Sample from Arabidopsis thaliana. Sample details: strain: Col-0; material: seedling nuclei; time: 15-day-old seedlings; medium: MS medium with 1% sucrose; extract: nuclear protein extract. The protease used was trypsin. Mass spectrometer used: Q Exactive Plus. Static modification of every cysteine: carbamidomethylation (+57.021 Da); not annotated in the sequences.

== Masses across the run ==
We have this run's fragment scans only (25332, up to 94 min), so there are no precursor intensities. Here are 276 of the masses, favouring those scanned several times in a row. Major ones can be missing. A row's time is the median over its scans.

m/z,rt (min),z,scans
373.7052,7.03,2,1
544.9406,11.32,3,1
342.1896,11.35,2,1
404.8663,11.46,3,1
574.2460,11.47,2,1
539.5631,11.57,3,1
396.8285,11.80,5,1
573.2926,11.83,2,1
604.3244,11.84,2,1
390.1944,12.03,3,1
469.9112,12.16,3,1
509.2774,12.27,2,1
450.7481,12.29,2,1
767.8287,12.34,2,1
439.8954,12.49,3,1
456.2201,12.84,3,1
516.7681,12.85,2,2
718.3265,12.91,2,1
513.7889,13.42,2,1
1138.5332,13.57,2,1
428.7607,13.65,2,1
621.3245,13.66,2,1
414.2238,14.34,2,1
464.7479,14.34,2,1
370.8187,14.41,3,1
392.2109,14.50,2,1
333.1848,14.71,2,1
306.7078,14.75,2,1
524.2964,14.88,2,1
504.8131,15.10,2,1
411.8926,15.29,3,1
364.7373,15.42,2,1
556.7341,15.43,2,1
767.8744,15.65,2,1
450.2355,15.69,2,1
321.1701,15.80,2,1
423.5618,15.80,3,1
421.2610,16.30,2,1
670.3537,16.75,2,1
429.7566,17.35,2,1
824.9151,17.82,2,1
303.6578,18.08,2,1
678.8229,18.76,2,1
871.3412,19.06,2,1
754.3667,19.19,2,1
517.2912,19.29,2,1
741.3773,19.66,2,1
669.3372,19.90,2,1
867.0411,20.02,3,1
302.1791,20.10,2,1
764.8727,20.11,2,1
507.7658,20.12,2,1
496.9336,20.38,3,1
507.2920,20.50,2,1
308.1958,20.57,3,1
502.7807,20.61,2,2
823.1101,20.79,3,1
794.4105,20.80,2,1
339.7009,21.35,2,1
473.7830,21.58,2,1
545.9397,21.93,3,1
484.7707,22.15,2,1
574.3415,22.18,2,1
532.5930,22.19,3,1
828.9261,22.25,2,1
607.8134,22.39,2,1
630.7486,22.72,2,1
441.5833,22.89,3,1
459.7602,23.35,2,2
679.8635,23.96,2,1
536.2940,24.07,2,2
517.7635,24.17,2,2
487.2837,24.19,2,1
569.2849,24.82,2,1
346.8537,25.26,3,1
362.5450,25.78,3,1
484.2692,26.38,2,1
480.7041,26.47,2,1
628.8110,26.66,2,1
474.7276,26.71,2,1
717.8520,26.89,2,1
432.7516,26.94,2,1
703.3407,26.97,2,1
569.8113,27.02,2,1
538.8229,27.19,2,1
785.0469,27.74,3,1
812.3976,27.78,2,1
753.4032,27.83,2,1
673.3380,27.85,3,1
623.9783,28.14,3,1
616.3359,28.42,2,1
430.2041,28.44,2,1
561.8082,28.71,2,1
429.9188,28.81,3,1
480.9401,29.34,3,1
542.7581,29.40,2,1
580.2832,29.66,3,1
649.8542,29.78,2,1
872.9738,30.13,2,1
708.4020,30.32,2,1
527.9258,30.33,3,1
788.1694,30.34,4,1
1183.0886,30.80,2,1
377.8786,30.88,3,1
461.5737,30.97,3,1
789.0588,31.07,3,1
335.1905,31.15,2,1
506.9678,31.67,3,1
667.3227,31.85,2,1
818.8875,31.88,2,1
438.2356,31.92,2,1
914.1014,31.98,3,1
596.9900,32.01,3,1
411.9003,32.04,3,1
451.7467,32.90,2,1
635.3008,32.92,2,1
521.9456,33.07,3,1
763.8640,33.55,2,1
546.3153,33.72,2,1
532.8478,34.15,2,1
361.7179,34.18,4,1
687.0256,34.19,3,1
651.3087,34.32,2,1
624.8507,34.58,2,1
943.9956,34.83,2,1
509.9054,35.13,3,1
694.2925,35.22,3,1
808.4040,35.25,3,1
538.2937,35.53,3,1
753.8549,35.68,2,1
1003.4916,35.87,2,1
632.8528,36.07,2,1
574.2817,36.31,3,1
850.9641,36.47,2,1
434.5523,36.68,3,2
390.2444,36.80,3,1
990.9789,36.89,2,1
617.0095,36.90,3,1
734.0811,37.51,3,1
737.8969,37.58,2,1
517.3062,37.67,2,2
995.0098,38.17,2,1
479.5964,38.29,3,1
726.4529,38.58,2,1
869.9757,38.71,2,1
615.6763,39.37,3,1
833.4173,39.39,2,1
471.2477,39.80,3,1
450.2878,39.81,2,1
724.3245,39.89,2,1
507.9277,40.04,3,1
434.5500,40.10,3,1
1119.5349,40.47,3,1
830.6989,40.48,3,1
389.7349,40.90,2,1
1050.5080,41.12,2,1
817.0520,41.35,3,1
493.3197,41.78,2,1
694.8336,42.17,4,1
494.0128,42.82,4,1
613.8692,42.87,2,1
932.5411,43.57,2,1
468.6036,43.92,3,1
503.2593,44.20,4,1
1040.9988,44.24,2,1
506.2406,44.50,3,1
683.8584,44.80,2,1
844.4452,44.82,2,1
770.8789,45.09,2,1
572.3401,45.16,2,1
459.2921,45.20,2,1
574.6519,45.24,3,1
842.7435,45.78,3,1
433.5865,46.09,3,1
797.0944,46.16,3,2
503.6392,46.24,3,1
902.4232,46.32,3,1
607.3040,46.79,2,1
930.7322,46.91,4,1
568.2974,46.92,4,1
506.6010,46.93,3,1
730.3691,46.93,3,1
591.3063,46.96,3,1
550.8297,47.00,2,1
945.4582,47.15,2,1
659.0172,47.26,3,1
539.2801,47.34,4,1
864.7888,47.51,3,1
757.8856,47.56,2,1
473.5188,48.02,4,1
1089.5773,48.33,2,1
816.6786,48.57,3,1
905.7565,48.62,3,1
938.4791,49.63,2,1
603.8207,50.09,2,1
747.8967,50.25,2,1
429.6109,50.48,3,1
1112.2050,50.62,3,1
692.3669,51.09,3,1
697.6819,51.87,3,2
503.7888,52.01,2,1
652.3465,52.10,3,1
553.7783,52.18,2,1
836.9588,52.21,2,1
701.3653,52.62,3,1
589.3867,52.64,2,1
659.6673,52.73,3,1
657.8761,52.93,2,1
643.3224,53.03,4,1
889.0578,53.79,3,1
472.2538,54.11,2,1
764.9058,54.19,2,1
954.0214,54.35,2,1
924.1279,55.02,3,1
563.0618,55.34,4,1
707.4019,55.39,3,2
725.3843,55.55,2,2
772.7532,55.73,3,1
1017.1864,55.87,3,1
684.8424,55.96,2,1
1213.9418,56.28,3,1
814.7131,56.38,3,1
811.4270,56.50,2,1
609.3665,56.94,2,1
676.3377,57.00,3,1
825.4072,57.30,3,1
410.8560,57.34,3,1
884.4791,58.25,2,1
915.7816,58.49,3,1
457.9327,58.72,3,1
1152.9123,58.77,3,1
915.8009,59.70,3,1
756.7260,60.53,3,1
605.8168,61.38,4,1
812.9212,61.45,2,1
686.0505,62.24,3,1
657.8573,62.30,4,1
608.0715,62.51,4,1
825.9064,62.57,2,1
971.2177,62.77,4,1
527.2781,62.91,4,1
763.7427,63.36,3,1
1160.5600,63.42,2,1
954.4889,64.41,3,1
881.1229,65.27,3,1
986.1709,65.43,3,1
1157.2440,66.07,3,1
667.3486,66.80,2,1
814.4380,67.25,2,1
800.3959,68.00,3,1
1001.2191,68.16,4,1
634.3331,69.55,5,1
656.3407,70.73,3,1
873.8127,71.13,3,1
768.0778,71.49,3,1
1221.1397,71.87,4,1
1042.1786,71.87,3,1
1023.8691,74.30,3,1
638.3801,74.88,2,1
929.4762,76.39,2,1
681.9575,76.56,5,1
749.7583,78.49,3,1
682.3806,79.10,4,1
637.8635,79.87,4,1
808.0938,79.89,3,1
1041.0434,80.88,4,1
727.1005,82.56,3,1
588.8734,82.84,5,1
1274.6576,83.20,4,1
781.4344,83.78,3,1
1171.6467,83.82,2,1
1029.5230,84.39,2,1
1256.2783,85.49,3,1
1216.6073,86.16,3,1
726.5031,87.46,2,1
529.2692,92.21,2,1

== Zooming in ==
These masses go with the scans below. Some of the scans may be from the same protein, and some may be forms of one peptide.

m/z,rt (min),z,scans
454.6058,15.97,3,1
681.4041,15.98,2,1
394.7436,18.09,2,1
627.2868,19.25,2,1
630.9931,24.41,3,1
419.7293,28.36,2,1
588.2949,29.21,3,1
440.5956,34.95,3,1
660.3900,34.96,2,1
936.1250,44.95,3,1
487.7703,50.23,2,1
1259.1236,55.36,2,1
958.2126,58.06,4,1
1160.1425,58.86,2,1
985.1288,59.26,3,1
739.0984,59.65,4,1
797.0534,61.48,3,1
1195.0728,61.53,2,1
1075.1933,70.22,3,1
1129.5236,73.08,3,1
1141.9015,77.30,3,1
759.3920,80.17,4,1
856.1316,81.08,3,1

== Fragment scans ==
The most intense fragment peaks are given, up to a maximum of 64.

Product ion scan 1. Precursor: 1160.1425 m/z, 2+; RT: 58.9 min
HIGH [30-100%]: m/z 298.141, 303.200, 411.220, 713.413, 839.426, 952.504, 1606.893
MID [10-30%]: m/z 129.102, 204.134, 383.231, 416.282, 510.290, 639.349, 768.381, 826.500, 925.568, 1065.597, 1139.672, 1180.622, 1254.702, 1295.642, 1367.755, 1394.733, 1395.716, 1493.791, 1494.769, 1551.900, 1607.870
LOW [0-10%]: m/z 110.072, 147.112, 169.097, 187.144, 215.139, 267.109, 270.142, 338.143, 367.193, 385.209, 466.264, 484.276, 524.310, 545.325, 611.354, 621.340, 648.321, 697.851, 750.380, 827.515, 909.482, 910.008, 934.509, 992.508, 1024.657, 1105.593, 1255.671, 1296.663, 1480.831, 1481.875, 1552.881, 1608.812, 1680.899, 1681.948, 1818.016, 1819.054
Top hit: TLTSVHEAILDDVVLPAEIVGK
Probability correct: 0.99
Other candidates: none in contention
From: Small ribosomal subunit protein eS7z (RPS7A, Q9C514)
Explained peaks: {"110.072": "Imm-H", "129.102": "y1-H2O+", "147.112": "y1+", "169.097": "int. PA", "187.144": "a2+", "204.134": "y2+", "215.139": "b2+", "267.109": "int. HE", "298.141": "int. PAE", "303.200": "y3+", "338.143": "int. HEA", "385.209": "b4-H2O+", "411.220": "int. LPAE", "416.282": "y4+", "484.276": "b5-H2O+", "510.290": "int. PAEIV", "545.325": "y5+", "621.340": "b6-H2O+", "639.349": "b6+", "648.321": "b12++", "697.851": "b13++", "713.413": "y7+", "750.380": "b7-H2O+", "768.381": "b7+", "826.500": "y8+", "839.426": "b8+", "925.568": "y9+", "934.509": "b9-H2O+", "952.504": "b9+", "1024.657": "y10+", "1065.597": "b10+", "1139.672": "y11+", "1180.622": "b11+", "1254.702": "y12+", "1295.642": "b12+", "1367.755": "y13+", "1394.733": "b13+", "1493.791": "b14+", "1551.900": "y15+", "1606.893": "b15+", "1818.016": "y17+"}

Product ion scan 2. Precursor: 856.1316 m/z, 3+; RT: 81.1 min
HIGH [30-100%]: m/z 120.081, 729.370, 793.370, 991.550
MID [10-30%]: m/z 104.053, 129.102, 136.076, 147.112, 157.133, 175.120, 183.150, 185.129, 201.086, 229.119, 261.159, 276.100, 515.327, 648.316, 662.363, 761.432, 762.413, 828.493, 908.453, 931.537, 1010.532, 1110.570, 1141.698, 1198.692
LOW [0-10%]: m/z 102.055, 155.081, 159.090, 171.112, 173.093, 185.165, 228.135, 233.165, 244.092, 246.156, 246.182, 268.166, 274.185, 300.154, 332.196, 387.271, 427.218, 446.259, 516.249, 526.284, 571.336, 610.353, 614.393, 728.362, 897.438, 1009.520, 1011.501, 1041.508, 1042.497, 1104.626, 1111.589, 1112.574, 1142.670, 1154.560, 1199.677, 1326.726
Top hit: AEVGPETNVLVMGAGPIGLVTMLAAR
Probability correct: 0.90
Other candidates: none in contention
From: Sorbitol dehydrogenase (SDH, Q9FJ95)
Explained peaks: {"102.055": "Imm-E", "104.053": "Imm-M", "173.093": "a2+", "175.120": "y1+", "201.086": "b2+", "246.156": "y2+", "268.166": "int. GPI", "300.154": "b3+", "571.336": "y11++", "662.363": "y6+", "761.432": "y7+", "897.438": "b9+", "931.537": "y9+", "1198.692": "y12+"}

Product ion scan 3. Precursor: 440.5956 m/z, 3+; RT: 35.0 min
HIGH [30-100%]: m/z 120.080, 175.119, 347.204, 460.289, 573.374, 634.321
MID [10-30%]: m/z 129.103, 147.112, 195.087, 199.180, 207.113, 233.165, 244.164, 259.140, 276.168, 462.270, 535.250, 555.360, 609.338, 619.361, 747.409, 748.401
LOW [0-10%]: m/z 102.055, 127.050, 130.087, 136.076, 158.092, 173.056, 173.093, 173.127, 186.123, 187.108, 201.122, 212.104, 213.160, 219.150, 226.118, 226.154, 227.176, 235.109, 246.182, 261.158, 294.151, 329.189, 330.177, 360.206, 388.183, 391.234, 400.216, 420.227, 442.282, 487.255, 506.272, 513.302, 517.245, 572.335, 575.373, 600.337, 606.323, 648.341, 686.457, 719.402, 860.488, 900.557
Top hit: FSGKDVILIATR
Probability correct: 0.99
Other candidates: none in contention
From: Small ribosomal subunit protein eS7z (RPS7A, Q9C514)
Explained peaks: {"120.080": "Imm-F", "158.092": "y1-NH3+", "173.093": "int. AT", "175.119": "y1+", "186.123": "int. GK", "199.180": "int. IL-CO", "207.113": "a2+", "213.160": "int. VI", "227.176": "int. IL", "235.109": "b2+", "259.140": "y2-NH3+", "276.168": "y2+", "330.177": "y3-NH3+", "347.204": "y3+", "388.183": "int. SGKD", "420.227": "b4+", "442.282": "y4-H2O+", "460.289": "y4+", "517.245": "b5-H2O+", "535.250": "b5+", "555.360": "y5-H2O+", "573.374": "y5+", "606.323": "a6+", "634.321": "b6+", "686.457": "y6+", "747.409": "b7+", "860.488": "b8+", "900.557": "y8+"}

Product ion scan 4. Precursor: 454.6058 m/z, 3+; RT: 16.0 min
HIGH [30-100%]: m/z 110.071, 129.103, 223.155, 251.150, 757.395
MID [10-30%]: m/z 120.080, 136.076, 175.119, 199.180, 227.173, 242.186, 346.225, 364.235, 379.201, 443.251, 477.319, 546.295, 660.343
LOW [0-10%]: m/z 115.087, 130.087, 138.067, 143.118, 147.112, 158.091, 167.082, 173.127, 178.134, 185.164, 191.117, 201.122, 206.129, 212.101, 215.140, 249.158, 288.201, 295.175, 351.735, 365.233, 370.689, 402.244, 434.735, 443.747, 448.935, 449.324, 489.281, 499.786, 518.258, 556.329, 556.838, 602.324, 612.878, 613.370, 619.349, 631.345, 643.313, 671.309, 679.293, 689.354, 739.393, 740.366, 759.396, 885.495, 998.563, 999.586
Top hit: HLILKPNGSNLR
Probability correct: 0.99
Other candidates: none in contention
From: Vegetative storage protein 2 (VSP2, O82122)
Explained peaks: {"110.071": "Imm-H", "158.091": "y1-NH3+", "175.119": "y1+", "199.180": "int. LI-CO", "212.101": "int. PN", "223.155": "a2+", "227.173": "int. LI", "242.186": "int. LK", "251.150": "b2+", "288.201": "y2+", "346.225": "b3-H2O+", "351.735": "b6++", "364.235": "b3+", "370.689": "y7-NH3++", "379.201": "y7++", "402.244": "y3+", "434.735": "y8-NH3++", "443.251": "y8++", "448.935": "precursor-NH3+++", "449.324": "a4+", "477.319": "b4+", "489.281": "y4+", "499.786": "y9++", "546.295": "y5+", "556.329": "y10++", "612.878": "y11++", "643.313": "y6-NH3+", "660.343": "y6+", "739.393": "y7-H2O+", "740.366": "y7-NH3+", "757.395": "y7+", "885.495": "y8+", "998.563": "y9+"}

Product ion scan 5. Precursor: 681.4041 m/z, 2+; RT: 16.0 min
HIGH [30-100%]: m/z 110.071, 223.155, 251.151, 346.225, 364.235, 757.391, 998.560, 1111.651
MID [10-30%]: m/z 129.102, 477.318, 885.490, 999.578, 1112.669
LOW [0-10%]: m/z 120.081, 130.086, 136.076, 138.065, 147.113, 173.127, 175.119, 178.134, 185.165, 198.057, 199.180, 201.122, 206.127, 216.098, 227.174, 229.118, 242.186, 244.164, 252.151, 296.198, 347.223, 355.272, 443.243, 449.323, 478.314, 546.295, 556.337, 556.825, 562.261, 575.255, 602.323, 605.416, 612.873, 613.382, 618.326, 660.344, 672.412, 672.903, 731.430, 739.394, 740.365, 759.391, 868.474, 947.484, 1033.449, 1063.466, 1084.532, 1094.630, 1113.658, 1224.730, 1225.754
Same neutral mass as scan 4, at another charge and at about the same time. Shared peaks include that scan's y5+, y6+, y7+, y8+, y8++, y9+, y10++ and y11++.
Top hit: HLILKPNGSNLR
Probability correct: 0.99
Other candidates: none in contention
From: Vegetative storage protein 2 (VSP2, O82122)
Explained peaks: {"110.071": "Imm-H", "175.119": "y1+", "199.180": "int. LI-CO", "223.155": "a2+", "227.174": "int. LI", "242.186": "int. LK", "251.151": "b2+", "346.225": "b3-H2O+", "355.272": "int. ILK", "364.235": "b3+", "443.243": "y8++", "449.323": "a4+", "477.318": "b4+", "546.295": "y5+", "556.337": "y10++", "605.416": "b5+", "612.873": "y11++", "660.344": "y6+", "672.412": "precursor-H2O++", "672.903": "precursor-NH3++", "739.394": "y7-H2O+", "740.365": "y7-NH3+", "757.391": "y7+", "868.474": "y8-NH3+", "885.490": "y8+", "998.560": "y9+", "1094.630": "y10-NH3+", "1111.651": "y10+", "1224.730": "y11+"}

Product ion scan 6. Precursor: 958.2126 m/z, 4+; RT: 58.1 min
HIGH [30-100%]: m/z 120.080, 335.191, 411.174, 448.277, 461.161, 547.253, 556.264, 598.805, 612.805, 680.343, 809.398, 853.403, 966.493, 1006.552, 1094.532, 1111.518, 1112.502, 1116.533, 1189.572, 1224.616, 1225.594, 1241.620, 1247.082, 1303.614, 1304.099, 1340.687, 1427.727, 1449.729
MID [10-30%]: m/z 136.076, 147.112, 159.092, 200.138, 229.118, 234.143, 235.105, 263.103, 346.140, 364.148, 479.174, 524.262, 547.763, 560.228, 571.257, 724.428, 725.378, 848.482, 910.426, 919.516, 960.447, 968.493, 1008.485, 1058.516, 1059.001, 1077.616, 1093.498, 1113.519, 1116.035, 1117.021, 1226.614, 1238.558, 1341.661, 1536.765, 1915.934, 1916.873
Top hit: SWHLGVETSNIIDFDTVPANCKDYVEDYLITSK
Probability correct: 0.99
Other candidates: none in contention
From: Vegetative storage protein 2 (VSP2, O82122)
Explained peaks: {"120.080": "Imm-F", "136.076": "Imm-Y", "147.112": "y1+", "159.092": "y3-H2O++", "229.118": "int. VE", "234.143": "y2+", "263.103": "int. DF", "335.191": "y3+", "346.140": "int. FDT-H2O", "364.148": "int. FDT", "411.174": "b3+", "448.277": "y4+", "479.174": "int. DFDT", "524.262": "b4+", "547.253": "b10-H2O++", "556.264": "b10++", "612.805": "b11++", "680.343": "b6+", "724.428": "y6+", "809.398": "b7+", "910.426": "b8+", "968.493": "y8+", "1058.516": "y18++", "1093.498": "b10-H2O+", "1111.518": "b10+", "1116.035": "y19++", "1116.533": "y19++ isotope", "1189.572": "y20++", "1224.616": "b11+", "1238.558": "y21-NH3++", "1247.082": "y21++", "1303.614": "y22++", "1915.934": "y16+"}

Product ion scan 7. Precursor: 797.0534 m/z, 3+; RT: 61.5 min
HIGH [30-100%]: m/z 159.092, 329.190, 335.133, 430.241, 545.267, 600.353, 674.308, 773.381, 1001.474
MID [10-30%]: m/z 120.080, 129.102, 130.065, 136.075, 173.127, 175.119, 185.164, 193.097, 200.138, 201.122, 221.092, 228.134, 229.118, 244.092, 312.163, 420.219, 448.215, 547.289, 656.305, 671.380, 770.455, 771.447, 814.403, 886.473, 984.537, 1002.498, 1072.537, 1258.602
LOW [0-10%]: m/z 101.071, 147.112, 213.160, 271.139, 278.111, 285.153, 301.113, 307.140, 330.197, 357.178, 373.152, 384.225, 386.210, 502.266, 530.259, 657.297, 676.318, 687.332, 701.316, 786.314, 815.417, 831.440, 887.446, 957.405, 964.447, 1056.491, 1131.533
Top hit: GYNIVGNIGDQWADLVEDTPGR
Probability correct: 0.99
Other candidates: none in contention
From: Vegetative storage protein 2 (VSP2, O82122) (or a close relative)
Explained peaks: {"101.071": "Imm-Q", "136.075": "Imm-Y", "159.092": "Imm-W", "175.119": "y1+", "185.164": "int. IV-CO", "193.097": "a2+", "200.138": "int. NI-CO", "201.122": "int. DL-CO", "213.160": "int. IV", "221.092": "b2+", "228.134": "int. NI", "229.118": "int. DL", "244.092": "int. DQ", "271.139": "int. VGN", "278.111": "int. YN", "285.153": "int. GNI", "301.113": "int. GDQ", "307.140": "a3+", "312.163": "y3-NH3+", "329.190": "y3+", "335.133": "b3+", "373.152": "int. WAD", "384.225": "int. NIVG", "430.241": "y4+", "448.215": "b4+", "530.259": "b5-NH3+", "545.267": "y5+", "547.289": "b5+", "656.305": "y6-H2O+", "674.308": "y6+", "701.316": "b7-NH3+", "773.381": "y7+", "814.403": "b8-NH3+", "831.440": "b8+", "886.473": "y8+", "1001.474": "y9+", "1072.537": "y10+", "1131.533": "b11+", "1258.602": "y11+"}

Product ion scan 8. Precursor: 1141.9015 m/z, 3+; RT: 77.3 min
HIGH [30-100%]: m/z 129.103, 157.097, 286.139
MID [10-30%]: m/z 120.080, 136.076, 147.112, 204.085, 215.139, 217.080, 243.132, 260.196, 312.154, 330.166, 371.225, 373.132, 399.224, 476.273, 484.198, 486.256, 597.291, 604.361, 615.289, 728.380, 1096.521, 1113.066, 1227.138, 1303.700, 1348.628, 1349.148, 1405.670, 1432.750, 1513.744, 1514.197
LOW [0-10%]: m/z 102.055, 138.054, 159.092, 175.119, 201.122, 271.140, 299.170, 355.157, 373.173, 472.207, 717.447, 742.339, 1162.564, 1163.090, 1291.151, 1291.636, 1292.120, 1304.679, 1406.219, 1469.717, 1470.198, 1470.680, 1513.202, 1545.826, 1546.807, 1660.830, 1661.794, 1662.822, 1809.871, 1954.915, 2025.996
Top hit: GVELSELDEQVAQAFFDLENTNQELKSELK
Probability correct: 0.99
Other candidates: none in contention
From: Small ribosomal subunit protein eS7z (RPS7A, Q9C514)
Explained peaks: {"102.055": "Imm-E", "120.080": "Imm-F", "129.103": "a2+", "147.112": "y1+", "157.097": "b2+", "201.122": "int. LS", "215.139": "int. EL-CO", "217.080": "int. SE", "243.132": "int. EL", "260.196": "y2+", "271.140": "int. AQA", "286.139": "b3+", "299.170": "int. QVA", "312.154": "int. ELS-H2O", "330.166": "int. ELS", "371.225": "y3-H2O+", "373.132": "int. DEQ", "399.224": "b4+", "472.207": "int. DEQV", "476.273": "y4+", "486.256": "b5+", "597.291": "b6-H2O+", "604.361": "y5+", "615.289": "b6+", "717.447": "y6+", "728.380": "b7+", "1113.066": "y19++", "1291.151": "y22++", "1303.700": "y11+", "1432.750": "y12+", "1469.717": "b14+", "1545.826": "y13+", "1660.830": "y14+", "2025.996": "y17+"}

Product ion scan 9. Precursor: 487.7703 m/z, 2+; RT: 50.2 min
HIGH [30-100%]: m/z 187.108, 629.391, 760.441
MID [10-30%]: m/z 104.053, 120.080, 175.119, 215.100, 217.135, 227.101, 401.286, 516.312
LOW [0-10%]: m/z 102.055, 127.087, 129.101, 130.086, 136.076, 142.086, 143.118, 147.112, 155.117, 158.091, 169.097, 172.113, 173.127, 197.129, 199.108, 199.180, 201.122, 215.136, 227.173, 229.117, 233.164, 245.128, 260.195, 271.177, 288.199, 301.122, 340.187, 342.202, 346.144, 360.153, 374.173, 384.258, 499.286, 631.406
Top hit: DVMLDLLR
Probability correct: 0.99
Other candidates: none in contention
From: Glucose-1-phosphate adenylyltransferase small subunit, chloroplastic (APS1, P55228)
Explained peaks: {"104.053": "Imm-M", "158.091": "y1-NH3+", "175.119": "y1+", "187.108": "a2+", "199.180": "int. LL-CO", "201.122": "int. LD-CO", "215.100": "b2+", "227.173": "int. LL", "229.117": "int. LD", "271.177": "y2-NH3+", "288.199": "y2+", "342.202": "int. LDL", "346.144": "b3+", "384.258": "y3-NH3+", "401.286": "y3+", "499.286": "y4-NH3+", "516.312": "y4+", "629.391": "y5+", "760.441": "y6+"}

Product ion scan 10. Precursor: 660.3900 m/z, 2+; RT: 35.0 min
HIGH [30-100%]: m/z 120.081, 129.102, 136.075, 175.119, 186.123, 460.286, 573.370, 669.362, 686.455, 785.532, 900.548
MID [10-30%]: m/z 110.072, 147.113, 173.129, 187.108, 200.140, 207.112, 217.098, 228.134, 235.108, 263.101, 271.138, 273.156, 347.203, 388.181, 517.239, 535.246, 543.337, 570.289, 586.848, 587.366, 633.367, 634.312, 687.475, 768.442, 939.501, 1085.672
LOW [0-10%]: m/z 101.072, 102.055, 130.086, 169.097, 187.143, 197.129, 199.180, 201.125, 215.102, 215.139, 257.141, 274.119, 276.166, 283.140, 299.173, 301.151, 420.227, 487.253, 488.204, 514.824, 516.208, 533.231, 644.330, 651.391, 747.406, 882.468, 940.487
The same neutral mass as scan 3, at another charge and at about the same time. Shared peaks include scan 3's b7+, y1+, y2+, y3+, y4+, y5+, y6+ and y8+.
Top hit: FSGKDVILIATR
Probability correct: 0.99
Other candidates: none in contention
From: Small ribosomal subunit protein eS7z (RPS7A, Q9C514)
Explained peaks: {"120.081": "Imm-F", "175.119": "y1+", "186.123": "int. GK", "187.108": "int. DV-CO", "207.112": "a2+", "215.102": "int. DV", "217.098": "b2-H2O+", "235.108": "b2+", "273.156": "int. SGK", "274.119": "b3-H2O+", "276.166": "y2+", "301.151": "int. GKD", "347.203": "y3+", "388.181": "int. SGKD", "420.227": "b4+", "460.286": "y4+", "514.824": "y9++", "517.239": "b5-H2O+", "535.246": "b5+", "543.337": "y10++", "573.370": "y5+", "586.848": "y11++", "634.312": "b6+", "686.455": "y6+", "747.406": "b7+", "785.532": "y7+", "900.548": "y8+", "1085.672": "y10+"}

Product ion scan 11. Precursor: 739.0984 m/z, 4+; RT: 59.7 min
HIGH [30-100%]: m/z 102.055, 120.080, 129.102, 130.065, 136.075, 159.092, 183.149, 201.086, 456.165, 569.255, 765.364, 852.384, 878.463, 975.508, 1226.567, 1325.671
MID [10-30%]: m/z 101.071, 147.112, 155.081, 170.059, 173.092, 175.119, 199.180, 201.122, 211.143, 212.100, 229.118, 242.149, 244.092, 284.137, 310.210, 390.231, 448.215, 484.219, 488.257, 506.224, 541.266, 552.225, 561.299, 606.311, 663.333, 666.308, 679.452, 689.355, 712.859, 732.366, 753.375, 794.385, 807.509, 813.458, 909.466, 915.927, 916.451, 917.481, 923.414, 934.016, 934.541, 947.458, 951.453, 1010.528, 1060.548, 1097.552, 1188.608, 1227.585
Top hit: NPEDIPWAEAGADYVVESTGVFTDKDK
Probability correct: 0.99
Other candidates: none in contention
From: Glyceraldehyde-3-phosphate dehydrogenase GAPC1, cytosolic (GAPC1, P25858)
Explained peaks: {"102.055": "Imm-E", "120.080": "Imm-F", "129.102": "y1-H2O+", "136.075": "Imm-Y", "147.112": "y1+", "159.092": "Imm-W", "173.092": "int. AE-CO", "183.149": "int. IP-CO", "201.086": "int. AE", "201.122": "int. DI-CO", "211.143": "int. IP", "212.100": "b2+", "229.118": "int. DI", "244.092": "int. GAD", "284.137": "int. PW", "390.231": "y3+", "456.165": "b4+", "484.219": "int. PWAE", "552.225": "b5-NH3+", "569.255": "b5+", "606.311": "y5+", "663.333": "y12++", "666.308": "b6+", "712.859": "y13++", "753.375": "y6+", "794.385": "y14++", "852.384": "b7+", "909.466": "y8+", "915.927": "y17++", "923.414": "b8+", "951.453": "y18++", "1010.528": "y9+", "1097.552": "y10+", "1226.567": "y11+", "1325.671": "y12+"}

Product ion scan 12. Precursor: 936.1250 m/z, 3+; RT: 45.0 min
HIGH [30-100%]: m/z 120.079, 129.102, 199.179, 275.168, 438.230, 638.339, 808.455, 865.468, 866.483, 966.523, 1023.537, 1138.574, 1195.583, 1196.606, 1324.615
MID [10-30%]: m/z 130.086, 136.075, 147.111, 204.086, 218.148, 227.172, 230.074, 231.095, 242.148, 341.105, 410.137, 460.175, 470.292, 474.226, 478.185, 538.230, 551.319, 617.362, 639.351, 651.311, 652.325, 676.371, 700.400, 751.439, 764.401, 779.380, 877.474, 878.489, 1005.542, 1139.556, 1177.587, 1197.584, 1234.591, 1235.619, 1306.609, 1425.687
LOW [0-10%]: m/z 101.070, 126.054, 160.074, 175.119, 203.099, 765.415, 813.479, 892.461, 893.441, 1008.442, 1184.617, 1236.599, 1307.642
Top hit: unidentified

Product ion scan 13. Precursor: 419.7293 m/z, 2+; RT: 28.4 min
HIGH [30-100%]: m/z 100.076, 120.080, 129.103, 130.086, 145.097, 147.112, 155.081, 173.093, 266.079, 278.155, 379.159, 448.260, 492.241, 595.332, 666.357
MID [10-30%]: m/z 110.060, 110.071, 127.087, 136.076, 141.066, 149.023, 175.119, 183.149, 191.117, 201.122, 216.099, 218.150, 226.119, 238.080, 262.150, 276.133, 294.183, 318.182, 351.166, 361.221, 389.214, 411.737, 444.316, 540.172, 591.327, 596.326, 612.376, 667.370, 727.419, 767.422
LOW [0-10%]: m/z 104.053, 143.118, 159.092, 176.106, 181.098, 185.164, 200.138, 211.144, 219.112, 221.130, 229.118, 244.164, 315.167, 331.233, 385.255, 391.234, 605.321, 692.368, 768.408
Top hit: ATAFGLMK
Probability correct: 0.99
Other candidates: none in contention
From: Glucose-1-phosphate adenylyltransferase small subunit, chloroplastic (APS1, P55228)
Explained peaks: {"104.053": "Imm-M", "120.080": "Imm-F", "129.103": "y1-H2O+", "130.086": "y1-NH3+", "145.097": "a2+", "147.112": "y1+", "155.081": "b2-H2O+", "173.093": "b2+", "191.117": "int. AF-CO", "219.112": "int. AF", "226.119": "b3-H2O+", "276.133": "int. AFG", "278.155": "y2+", "318.182": "int. FGL", "391.234": "y3+", "448.260": "y4+", "595.332": "y5+", "666.357": "y6+", "767.422": "y7+"}

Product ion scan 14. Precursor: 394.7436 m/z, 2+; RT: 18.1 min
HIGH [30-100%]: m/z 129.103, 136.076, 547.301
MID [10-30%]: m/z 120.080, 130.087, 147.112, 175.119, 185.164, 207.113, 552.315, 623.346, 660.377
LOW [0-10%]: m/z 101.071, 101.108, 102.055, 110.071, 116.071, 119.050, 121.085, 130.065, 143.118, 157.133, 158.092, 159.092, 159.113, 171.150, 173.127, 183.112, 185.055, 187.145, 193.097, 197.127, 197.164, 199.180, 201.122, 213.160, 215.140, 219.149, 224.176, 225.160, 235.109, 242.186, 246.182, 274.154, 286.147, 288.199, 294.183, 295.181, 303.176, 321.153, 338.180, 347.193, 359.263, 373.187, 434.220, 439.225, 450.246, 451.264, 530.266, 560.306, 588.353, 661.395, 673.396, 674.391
Top hit: KLIGMAR
Probability correct: 0.95
Other candidates: none in contention
From: GCN5-related N-acetyltransferase 2, chloroplastic (NSI, Q7X9V3)
Explained peaks: {"101.108": "a1+", "158.092": "y1-NH3+", "175.119": "y1+", "224.176": "b2-H2O+", "225.160": "b2-NH3+", "242.186": "b2+", "274.154": "y5++", "373.187": "int. IGMA", "434.220": "y4+", "547.301": "y5+", "660.377": "y6+"}

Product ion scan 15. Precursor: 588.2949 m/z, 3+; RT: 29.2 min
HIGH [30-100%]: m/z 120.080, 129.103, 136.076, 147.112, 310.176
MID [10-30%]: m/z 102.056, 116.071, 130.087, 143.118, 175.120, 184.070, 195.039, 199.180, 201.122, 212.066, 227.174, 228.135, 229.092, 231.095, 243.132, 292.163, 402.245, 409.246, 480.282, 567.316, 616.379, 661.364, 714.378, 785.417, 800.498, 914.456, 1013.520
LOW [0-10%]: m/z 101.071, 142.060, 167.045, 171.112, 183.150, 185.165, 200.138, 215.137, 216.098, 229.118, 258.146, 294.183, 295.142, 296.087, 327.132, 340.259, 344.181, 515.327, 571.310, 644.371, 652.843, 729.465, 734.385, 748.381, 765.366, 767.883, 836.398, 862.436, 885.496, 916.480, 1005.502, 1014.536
Top hit: NNTEYKVEAFSAVYK
Probability correct: 0.99
Other candidates: none in contention
From: Small ribosomal subunit protein eS7z (RPS7A, Q9C514)
Explained peaks: {"102.056": "Imm-E", "120.080": "Imm-F", "129.103": "y1-H2O+", "130.087": "y1-NH3+", "136.076": "Imm-Y", "143.118": "int. AV-CO", "147.112": "y1+", "171.112": "int. AV", "201.122": "int. VE-CO", "212.066": "b2-NH3+", "216.098": "int. NT", "229.092": "b2+", "229.118": "int. VE", "231.095": "int. TE", "258.146": "int. SAV", "292.163": "y2-H2O+", "310.176": "y2+", "409.246": "y3+", "480.282": "y4+", "567.316": "y5+", "571.310": "y10++", "652.843": "y11++", "714.378": "y6+", "767.883": "y13++", "785.417": "y7+", "914.456": "y8+", "1013.520": "y9+"}

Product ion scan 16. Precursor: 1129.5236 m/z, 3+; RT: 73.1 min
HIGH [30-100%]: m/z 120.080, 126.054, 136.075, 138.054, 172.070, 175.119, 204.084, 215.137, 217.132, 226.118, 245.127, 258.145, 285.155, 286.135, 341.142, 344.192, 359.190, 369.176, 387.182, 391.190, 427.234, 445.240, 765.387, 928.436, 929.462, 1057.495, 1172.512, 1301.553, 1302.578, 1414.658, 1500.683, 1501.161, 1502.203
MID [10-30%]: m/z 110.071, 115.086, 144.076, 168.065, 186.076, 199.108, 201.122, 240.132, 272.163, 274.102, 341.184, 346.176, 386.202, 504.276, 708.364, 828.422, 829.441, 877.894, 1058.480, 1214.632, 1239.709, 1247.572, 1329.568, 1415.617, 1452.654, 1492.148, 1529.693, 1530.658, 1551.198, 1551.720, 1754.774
Top hit: unknown

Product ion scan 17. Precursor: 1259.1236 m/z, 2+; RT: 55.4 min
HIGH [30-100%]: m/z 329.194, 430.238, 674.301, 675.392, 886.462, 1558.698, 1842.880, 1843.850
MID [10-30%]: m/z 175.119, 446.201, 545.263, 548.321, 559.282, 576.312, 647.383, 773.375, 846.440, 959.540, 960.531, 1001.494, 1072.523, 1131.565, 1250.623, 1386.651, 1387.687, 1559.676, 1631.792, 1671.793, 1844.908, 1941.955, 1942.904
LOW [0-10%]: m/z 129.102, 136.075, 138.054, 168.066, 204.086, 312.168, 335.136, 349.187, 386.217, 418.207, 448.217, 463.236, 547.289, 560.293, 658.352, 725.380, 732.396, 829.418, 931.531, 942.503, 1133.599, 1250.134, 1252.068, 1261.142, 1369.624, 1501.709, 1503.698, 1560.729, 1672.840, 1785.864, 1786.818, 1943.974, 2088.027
Against scan 7, the neutral mass is about 128.09 Da heavier. Shared peaks include scan 7's y3+, y4+, y5+, y6+, y7+, y8+, y9+ and y10+. Moved by the same mass: that scan's b2+ to 349.187 (b3+ here), b3+ to 463.236 (b4+ here), b4+ to 576.312 (b5+ here), b5+ to 675.392 (b6+ here), b8+ to 959.540 (b9+ here).
Top hit: KGYNIVGNIGDQWADLVEDTPGR
Probability correct: 0.99
Other candidates: none in contention
From: Vegetative storage protein 2 (VSP2, O82122) (or a close relative)
Explained peaks: {"136.075": "Imm-Y", "175.119": "y1+", "312.168": "y3-NH3+", "329.194": "y3+", "335.136": "int. GYN", "349.187": "b3+", "430.238": "y4+", "446.201": "b4-NH3+", "448.217": "int. GYNI", "463.236": "b4+", "545.263": "y5+", "548.321": "a5+", "559.282": "b5-NH3+", "576.312": "b5+", "647.383": "a6+", "658.352": "b6-NH3+", "674.301": "y6+", "675.392": "b6+", "732.396": "b7+", "773.375": "y7+", "829.418": "b8-NH3+", "846.440": "b8+", "886.462": "y8+", "931.531": "a9+", "942.503": "b9-NH3+", "959.540": "b9+", "1001.494": "y9+", "1072.523": "y10+", "1131.565": "b11+", "1250.134": "precursor-H2O++", "1250.623": "precursor-NH3++", "1369.624": "y12-NH3+", "1386.651": "y12+", "1501.709": "y13+", "1558.698": "y14+", "1631.792": "b15+", "1671.793": "y15+", "1785.864": "y16+", "1842.880": "y17+", "1941.955": "y18+", "2088.027": "b19+"}

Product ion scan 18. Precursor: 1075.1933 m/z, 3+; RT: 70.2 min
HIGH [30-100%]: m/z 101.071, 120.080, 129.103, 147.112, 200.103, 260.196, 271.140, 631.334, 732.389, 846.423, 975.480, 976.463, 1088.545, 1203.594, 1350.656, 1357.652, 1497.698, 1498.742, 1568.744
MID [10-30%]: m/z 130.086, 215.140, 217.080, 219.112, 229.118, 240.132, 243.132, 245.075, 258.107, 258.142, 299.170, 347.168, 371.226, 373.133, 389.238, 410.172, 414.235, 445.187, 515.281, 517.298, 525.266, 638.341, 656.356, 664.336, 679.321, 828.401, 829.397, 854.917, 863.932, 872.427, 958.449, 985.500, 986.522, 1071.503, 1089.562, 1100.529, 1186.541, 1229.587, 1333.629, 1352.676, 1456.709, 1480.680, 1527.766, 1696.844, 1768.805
Top hit: EKGVELSELDEQVAQAFFDLENTNQELK
Probability correct: 0.99
Other candidates: none in contention
From: Small ribosomal subunit protein eS7z (RPS7A, Q9C514)
Explained peaks: {"101.071": "Imm-Q", "120.080": "Imm-F", "129.103": "y1-H2O+", "130.086": "y1-NH3+", "147.112": "y1+", "200.103": "int. AQ", "215.140": "int. EL-CO", "217.080": "int. SE", "219.112": "int. AF", "229.118": "int. VE", "240.132": "b2-H2O+", "243.132": "int. EL", "245.075": "int. DE", "258.107": "int. EQ", "258.142": "b2+", "260.196": "y2+", "271.140": "int. AQA", "299.170": "int. QVA", "347.168": "int. QAF", "371.226": "y3-H2O+", "373.133": "int. DEQ", "389.238": "y3+", "410.172": "int. FFD", "414.235": "b4+", "445.187": "int. SELD", "517.298": "y4+", "525.266": "b5-H2O+", "631.334": "y5+", "638.341": "b6-H2O+", "656.356": "b6+", "679.321": "b12++", "732.389": "y6+", "828.401": "b15++", "829.397": "y7-NH3+", "846.423": "y7+", "854.917": "b16-H2O++", "863.932": "b16++", "872.427": "b8+", "958.449": "y8-NH3+", "975.480": "y8+", "985.500": "b9+", "1088.545": "y9+", "1100.529": "b10+", "1186.541": "y10-NH3+", "1203.594": "y10+", "1229.587": "b11+", "1333.629": "y11-NH3+", "1350.656": "y11+", "1357.652": "b12+", "1456.709": "b13+", "1480.680": "y12-NH3+", "1497.698": "y12+", "1527.766": "b14+", "1568.744": "y13+", "1696.844": "y14+"}

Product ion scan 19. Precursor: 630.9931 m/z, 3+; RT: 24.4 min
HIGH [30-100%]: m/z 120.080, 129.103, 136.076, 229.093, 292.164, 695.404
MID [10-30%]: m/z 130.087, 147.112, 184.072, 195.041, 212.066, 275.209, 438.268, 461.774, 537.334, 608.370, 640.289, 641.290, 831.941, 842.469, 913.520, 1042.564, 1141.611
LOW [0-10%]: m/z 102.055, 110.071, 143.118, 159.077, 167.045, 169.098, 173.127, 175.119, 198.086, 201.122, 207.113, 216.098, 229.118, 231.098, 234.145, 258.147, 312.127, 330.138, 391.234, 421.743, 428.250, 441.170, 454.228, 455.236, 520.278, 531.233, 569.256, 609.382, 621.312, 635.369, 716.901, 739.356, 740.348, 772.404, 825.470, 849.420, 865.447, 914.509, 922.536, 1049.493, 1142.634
Compared with scan 15, this peptide measures about 128.09 Da heavier. Recurring here: that scan's b2+ and y1+. Moved by the same mass: that scan's y2+ to 438.268 (y3+ here), y3+ to 537.334 (y4+ here), y4+ to 608.370 (y5+ here), y5+ to 695.404 (y6+ here), y6+ to 842.469 (y7+ here).
Top hit: NNTEYKVEAFSAVYKK
Probability correct: 0.99
Other candidates: none in contention
From: Small ribosomal subunit protein eS7z (RPS7A, Q9C514)
Explained peaks: {"102.055": "Imm-E", "120.080": "Imm-F", "129.103": "y1-H2O+", "130.087": "y1-NH3+", "136.076": "Imm-Y", "147.112": "y1+", "159.077": "int. SA", "198.086": "int. NT-H2O", "201.122": "int. VE-CO", "212.066": "b2-NH3+", "216.098": "int. NT", "229.093": "b2+", "229.118": "int. VE", "231.098": "int. TE", "258.147": "int. SAV", "275.209": "y2+", "292.164": "int. YK", "312.127": "b3-H2O+", "330.138": "b3+", "391.234": "int. YKV", "421.743": "y7++", "428.250": "int. KVEA", "438.268": "y3+", "441.170": "b4-H2O+", "520.278": "int. EYKV", "537.334": "y4+", "608.370": "y5+", "635.369": "y11++", "695.404": "y6+", "716.901": "y12++", "772.404": "y13-H2O++", "831.941": "y14++", "842.469": "y7+", "849.420": "b7+", "913.520": "y8+", "1042.564": "y9+", "1049.493": "b9+", "1141.611": "y10+"}

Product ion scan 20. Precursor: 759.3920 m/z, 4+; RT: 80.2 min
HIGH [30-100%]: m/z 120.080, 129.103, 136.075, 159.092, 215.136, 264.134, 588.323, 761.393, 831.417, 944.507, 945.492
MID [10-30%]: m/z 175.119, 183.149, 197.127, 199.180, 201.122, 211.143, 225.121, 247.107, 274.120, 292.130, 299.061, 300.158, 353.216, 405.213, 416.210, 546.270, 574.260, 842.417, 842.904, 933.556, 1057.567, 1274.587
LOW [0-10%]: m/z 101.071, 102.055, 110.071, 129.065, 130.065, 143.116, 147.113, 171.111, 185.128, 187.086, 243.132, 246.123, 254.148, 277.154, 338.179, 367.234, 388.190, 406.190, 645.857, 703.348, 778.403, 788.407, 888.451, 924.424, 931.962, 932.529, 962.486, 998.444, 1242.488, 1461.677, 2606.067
Top hit: QYLWLFEEHNVLEYLILAGDHLYR
Probability correct: 0.90
Other candidates: none in contention
From: Glucose-1-phosphate adenylyltransferase small subunit, chloroplastic (APS1, P55228)
Explained peaks: {"101.071": "a1+", "102.055": "Imm-E", "110.071": "Imm-H", "120.080": "Imm-F", "129.065": "int. AG", "136.075": "Imm-Y", "159.092": "Imm-W", "175.119": "y1+", "185.128": "int. LA", "225.121": "int. LE-H2O", "243.132": "int. LE", "264.134": "a2+", "274.120": "b2-H2O+", "277.154": "int. YL", "292.130": "b2+", "338.179": "y2+", "388.190": "b3-NH3+", "405.213": "b3+", "416.210": "y7++", "574.260": "b4-NH3+", "588.323": "y4+", "703.348": "y5+", "831.417": "y7+", "842.417": "b13-H2O++", "842.904": "b13-NH3++", "924.424": "b14-NH3++", "944.507": "y8+", "962.486": "b7-H2O+", "1057.567": "y9+"}

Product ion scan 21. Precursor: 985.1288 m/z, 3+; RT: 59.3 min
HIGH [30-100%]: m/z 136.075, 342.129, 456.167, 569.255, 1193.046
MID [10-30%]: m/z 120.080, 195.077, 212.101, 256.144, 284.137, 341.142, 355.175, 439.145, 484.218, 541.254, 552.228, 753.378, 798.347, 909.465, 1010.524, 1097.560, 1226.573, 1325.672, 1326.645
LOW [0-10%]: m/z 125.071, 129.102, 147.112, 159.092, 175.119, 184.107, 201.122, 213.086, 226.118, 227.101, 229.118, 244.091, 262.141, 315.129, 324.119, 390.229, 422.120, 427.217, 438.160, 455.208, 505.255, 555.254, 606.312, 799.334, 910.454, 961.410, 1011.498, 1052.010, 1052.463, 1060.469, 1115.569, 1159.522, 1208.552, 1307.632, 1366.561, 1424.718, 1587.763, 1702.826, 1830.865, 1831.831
The same neutral mass as scan 11, at another charge and at about the same time. Recurring here: that scan's y3+, y5+, y6+, y8+, y9+, y10+, y11+ and y12+.
Top hit: NPEDIPWAEAGADYVVESTGVFTDKDK
Probability correct: 0.99
Other candidates: none in contention
From: Glyceraldehyde-3-phosphate dehydrogenase GAPC1, cytosolic (GAPC1, P25858)
Explained peaks: {"120.080": "Imm-F", "129.102": "y1-H2O+", "136.075": "Imm-Y", "147.112": "y1+", "159.092": "Imm-W", "184.107": "a2+", "195.077": "b2-NH3+", "201.122": "int. DI-CO", "212.101": "b2+", "227.101": "int. PE", "229.118": "int. DI", "244.091": "int. GAD", "256.144": "int. PW-CO", "262.141": "y2+", "284.137": "int. PW", "315.129": "int. AGAD", "324.119": "b3-NH3+", "341.142": "b3+", "342.129": "int. PED", "355.175": "int. PWA", "390.229": "y3+", "438.160": "b4-H2O+", "439.145": "b4-NH3+", "455.208": "int. PEDI", "456.167": "b4+", "484.218": "int. PWAE", "505.255": "y4+", "541.254": "a5+", "552.228": "b5-NH3+", "555.254": "int. PWAEA", "569.255": "b5+", "606.312": "y5+", "753.378": "y6+", "909.465": "y8+", "1010.524": "y9+", "1052.463": "b9+", "1097.560": "y10+", "1193.046": "y22++", "1208.552": "y11-H2O+", "1226.573": "y11+", "1307.632": "y12-H2O+", "1325.672": "y12+", "1366.561": "b13+", "1424.718": "y13+", "1587.763": "y14+", "1702.826": "y15+", "1830.865": "y17+"}

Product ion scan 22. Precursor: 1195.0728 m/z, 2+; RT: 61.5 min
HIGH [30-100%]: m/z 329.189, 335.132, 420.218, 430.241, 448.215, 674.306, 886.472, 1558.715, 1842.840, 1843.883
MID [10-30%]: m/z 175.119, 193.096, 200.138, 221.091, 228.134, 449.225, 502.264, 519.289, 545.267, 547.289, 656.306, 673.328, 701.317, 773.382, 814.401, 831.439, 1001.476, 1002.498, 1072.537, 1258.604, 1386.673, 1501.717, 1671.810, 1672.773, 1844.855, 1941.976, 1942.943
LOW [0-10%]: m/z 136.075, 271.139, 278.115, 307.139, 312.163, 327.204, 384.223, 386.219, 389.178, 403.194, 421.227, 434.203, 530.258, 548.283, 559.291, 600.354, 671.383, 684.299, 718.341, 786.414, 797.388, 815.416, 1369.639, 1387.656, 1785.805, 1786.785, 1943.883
The same neutral mass as scan 7, at another charge and at about the same time. Shared peaks include that scan's y4+, y5+, y6+, y7+, y8+, y9+, y10+ and y11+.
Top hit: GYNIVGNIGDQWADLVEDTPGR
Probability correct: 0.99
Other candidates: none in contention
From: Vegetative storage protein 2 (VSP2, O82122) (or a close relative)
Explained peaks: {"136.075": "Imm-Y", "175.119": "y1+", "193.096": "a2+", "200.138": "int. NI-CO", "221.091": "b2+", "228.134": "int. NI", "271.139": "int. VGN", "278.115": "int. YN", "307.139": "a3+", "312.163": "y3-NH3+", "327.204": "int. NIV", "329.189": "y3+", "335.132": "b3+", "384.223": "int. NIVG", "430.241": "y4+", "448.215": "b4+", "519.289": "a5+", "530.258": "b5-NH3+", "545.267": "y5+", "547.289": "b5+", "656.306": "y6-H2O+", "674.306": "y6+", "701.317": "b7-NH3+", "718.341": "b7+", "773.382": "y7+", "814.401": "b8-NH3+", "831.439": "b8+", "886.472": "y8+", "1001.476": "y9+", "1072.537": "y10+", "1258.604": "y11+", "1369.639": "y12-NH3+", "1386.673": "y12+", "1501.717": "y13+", "1558.715": "y14+", "1671.810": "y15+", "1785.805": "y16+", "1842.840": "y17+", "1844.855": "b17+"}

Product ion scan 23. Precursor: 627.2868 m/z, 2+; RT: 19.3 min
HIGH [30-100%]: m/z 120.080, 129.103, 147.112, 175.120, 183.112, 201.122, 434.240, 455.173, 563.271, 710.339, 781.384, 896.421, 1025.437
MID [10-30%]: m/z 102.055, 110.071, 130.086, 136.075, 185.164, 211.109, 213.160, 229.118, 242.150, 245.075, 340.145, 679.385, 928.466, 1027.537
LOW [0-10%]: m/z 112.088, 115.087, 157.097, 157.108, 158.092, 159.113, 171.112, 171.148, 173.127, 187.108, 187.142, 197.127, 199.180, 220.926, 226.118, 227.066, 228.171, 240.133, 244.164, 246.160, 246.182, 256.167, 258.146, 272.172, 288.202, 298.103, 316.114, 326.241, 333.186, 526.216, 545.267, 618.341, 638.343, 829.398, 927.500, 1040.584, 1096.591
Top hit: EVEDAFETSAR
Probability correct: 0.99
Other candidates: none in contention
From: Sorbitol dehydrogenase (SDH, Q9FJ95)
Explained peaks: {"102.055": "a1+", "112.088": "Imm-R-NH3", "120.080": "Imm-F", "157.108": "y1-H2O+", "158.092": "y1-NH3+", "175.120": "y1+", "201.122": "a2+", "211.109": "b2-H2O+", "227.066": "int. ED-H2O", "229.118": "b2+", "245.075": "int. ED", "246.160": "y2+", "298.103": "int. EDA-H2O", "316.114": "int. EDA", "333.186": "y3+", "340.145": "b3-H2O+", "434.240": "y4+", "455.173": "b4-H2O+", "526.216": "b5-H2O+", "545.267": "y5-H2O+", "563.271": "y5+", "710.339": "y6+", "781.384": "y7+", "896.421": "y8+", "1025.437": "y9+"}

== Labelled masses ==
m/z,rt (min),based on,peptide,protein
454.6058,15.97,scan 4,HLILKPNGSNLR,VSP2
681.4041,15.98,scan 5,HLILKPNGSNLR,VSP2
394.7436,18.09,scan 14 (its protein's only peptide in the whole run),KLIGMAR,NSI (rests on one peptide)
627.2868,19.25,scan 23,EVEDAFETSAR,SDH
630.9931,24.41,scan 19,NNTEYKVEAFSAVYKK,RPS7A
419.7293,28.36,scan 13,ATAFGLMK,APS1
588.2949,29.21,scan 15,NNTEYKVEAFSAVYK,RPS7A
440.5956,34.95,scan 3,FSGKDVILIATR,RPS7A
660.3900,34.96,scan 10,FSGKDVILIATR,RPS7A
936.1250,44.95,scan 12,no label,-
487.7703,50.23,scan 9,DVMLDLLR,APS1
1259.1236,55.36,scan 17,KGYNIVGNIGDQWADLVEDTPGR,VSP2 (or a close relative)
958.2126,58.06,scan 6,SWHLGVETSNIIDFDTVPANCKDYVEDYLITSK,VSP2
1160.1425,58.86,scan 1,TLTSVHEAILDDVVLPAEIVGK,RPS7A
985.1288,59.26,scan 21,NPEDIPWAEAGADYVVESTGVFTDKDK,GAPC1
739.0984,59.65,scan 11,NPEDIPWAEAGADYVVESTGVFTDKDK,GAPC1
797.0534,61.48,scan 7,GYNIVGNIGDQWADLVEDTPGR,VSP2 (or a close relative)
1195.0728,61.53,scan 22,GYNIVGNIGDQWADLVEDTPGR,VSP2 (or a close relative)
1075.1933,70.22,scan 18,EKGVELSELDEQVAQAFFDLENTNQELK,RPS7A
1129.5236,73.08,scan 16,no label,-
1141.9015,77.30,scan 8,GVELSELDEQVAQAFFDLENTNQELKSELK,RPS7A
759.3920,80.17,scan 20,QYLWLFEEHNVLEYLILAGDHLYR,APS1
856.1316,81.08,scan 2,AEVGPETNVLVMGAGPIGLVTMLAAR,SDH

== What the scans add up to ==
- Scans 1, 3, 8, 10, 15, 18 and 19: 6 peptides of Small ribosomal subunit protein eS7z (RPS7A, Q9C514). These scans cover residues 11-42, 88-99, 118-139 and 161-176 of its 191 residues.
- Scans 2 and 23: 2 peptides of Sorbitol dehydrogenase (SDH, Q9FJ95). These scans cover residues 177-202 and 343-353 of its 364 residues.
- Scans 4, 5, 6, 7, 17 and 22: 4 peptides of Vegetative storage protein 2 (VSP2, O82122). These scans cover residues 54-86, 204-215 and 230-252 of its 265 residues. 2 of the peptides could also come from a close relative.
- Scans 9, 13 and 20: 3 peptides of Glucose-1-phosphate adenylyltransferase small subunit, chloroplastic (APS1, P55228). These scans cover residues 195-218, 247-254 and 307-314 of its 520 residues.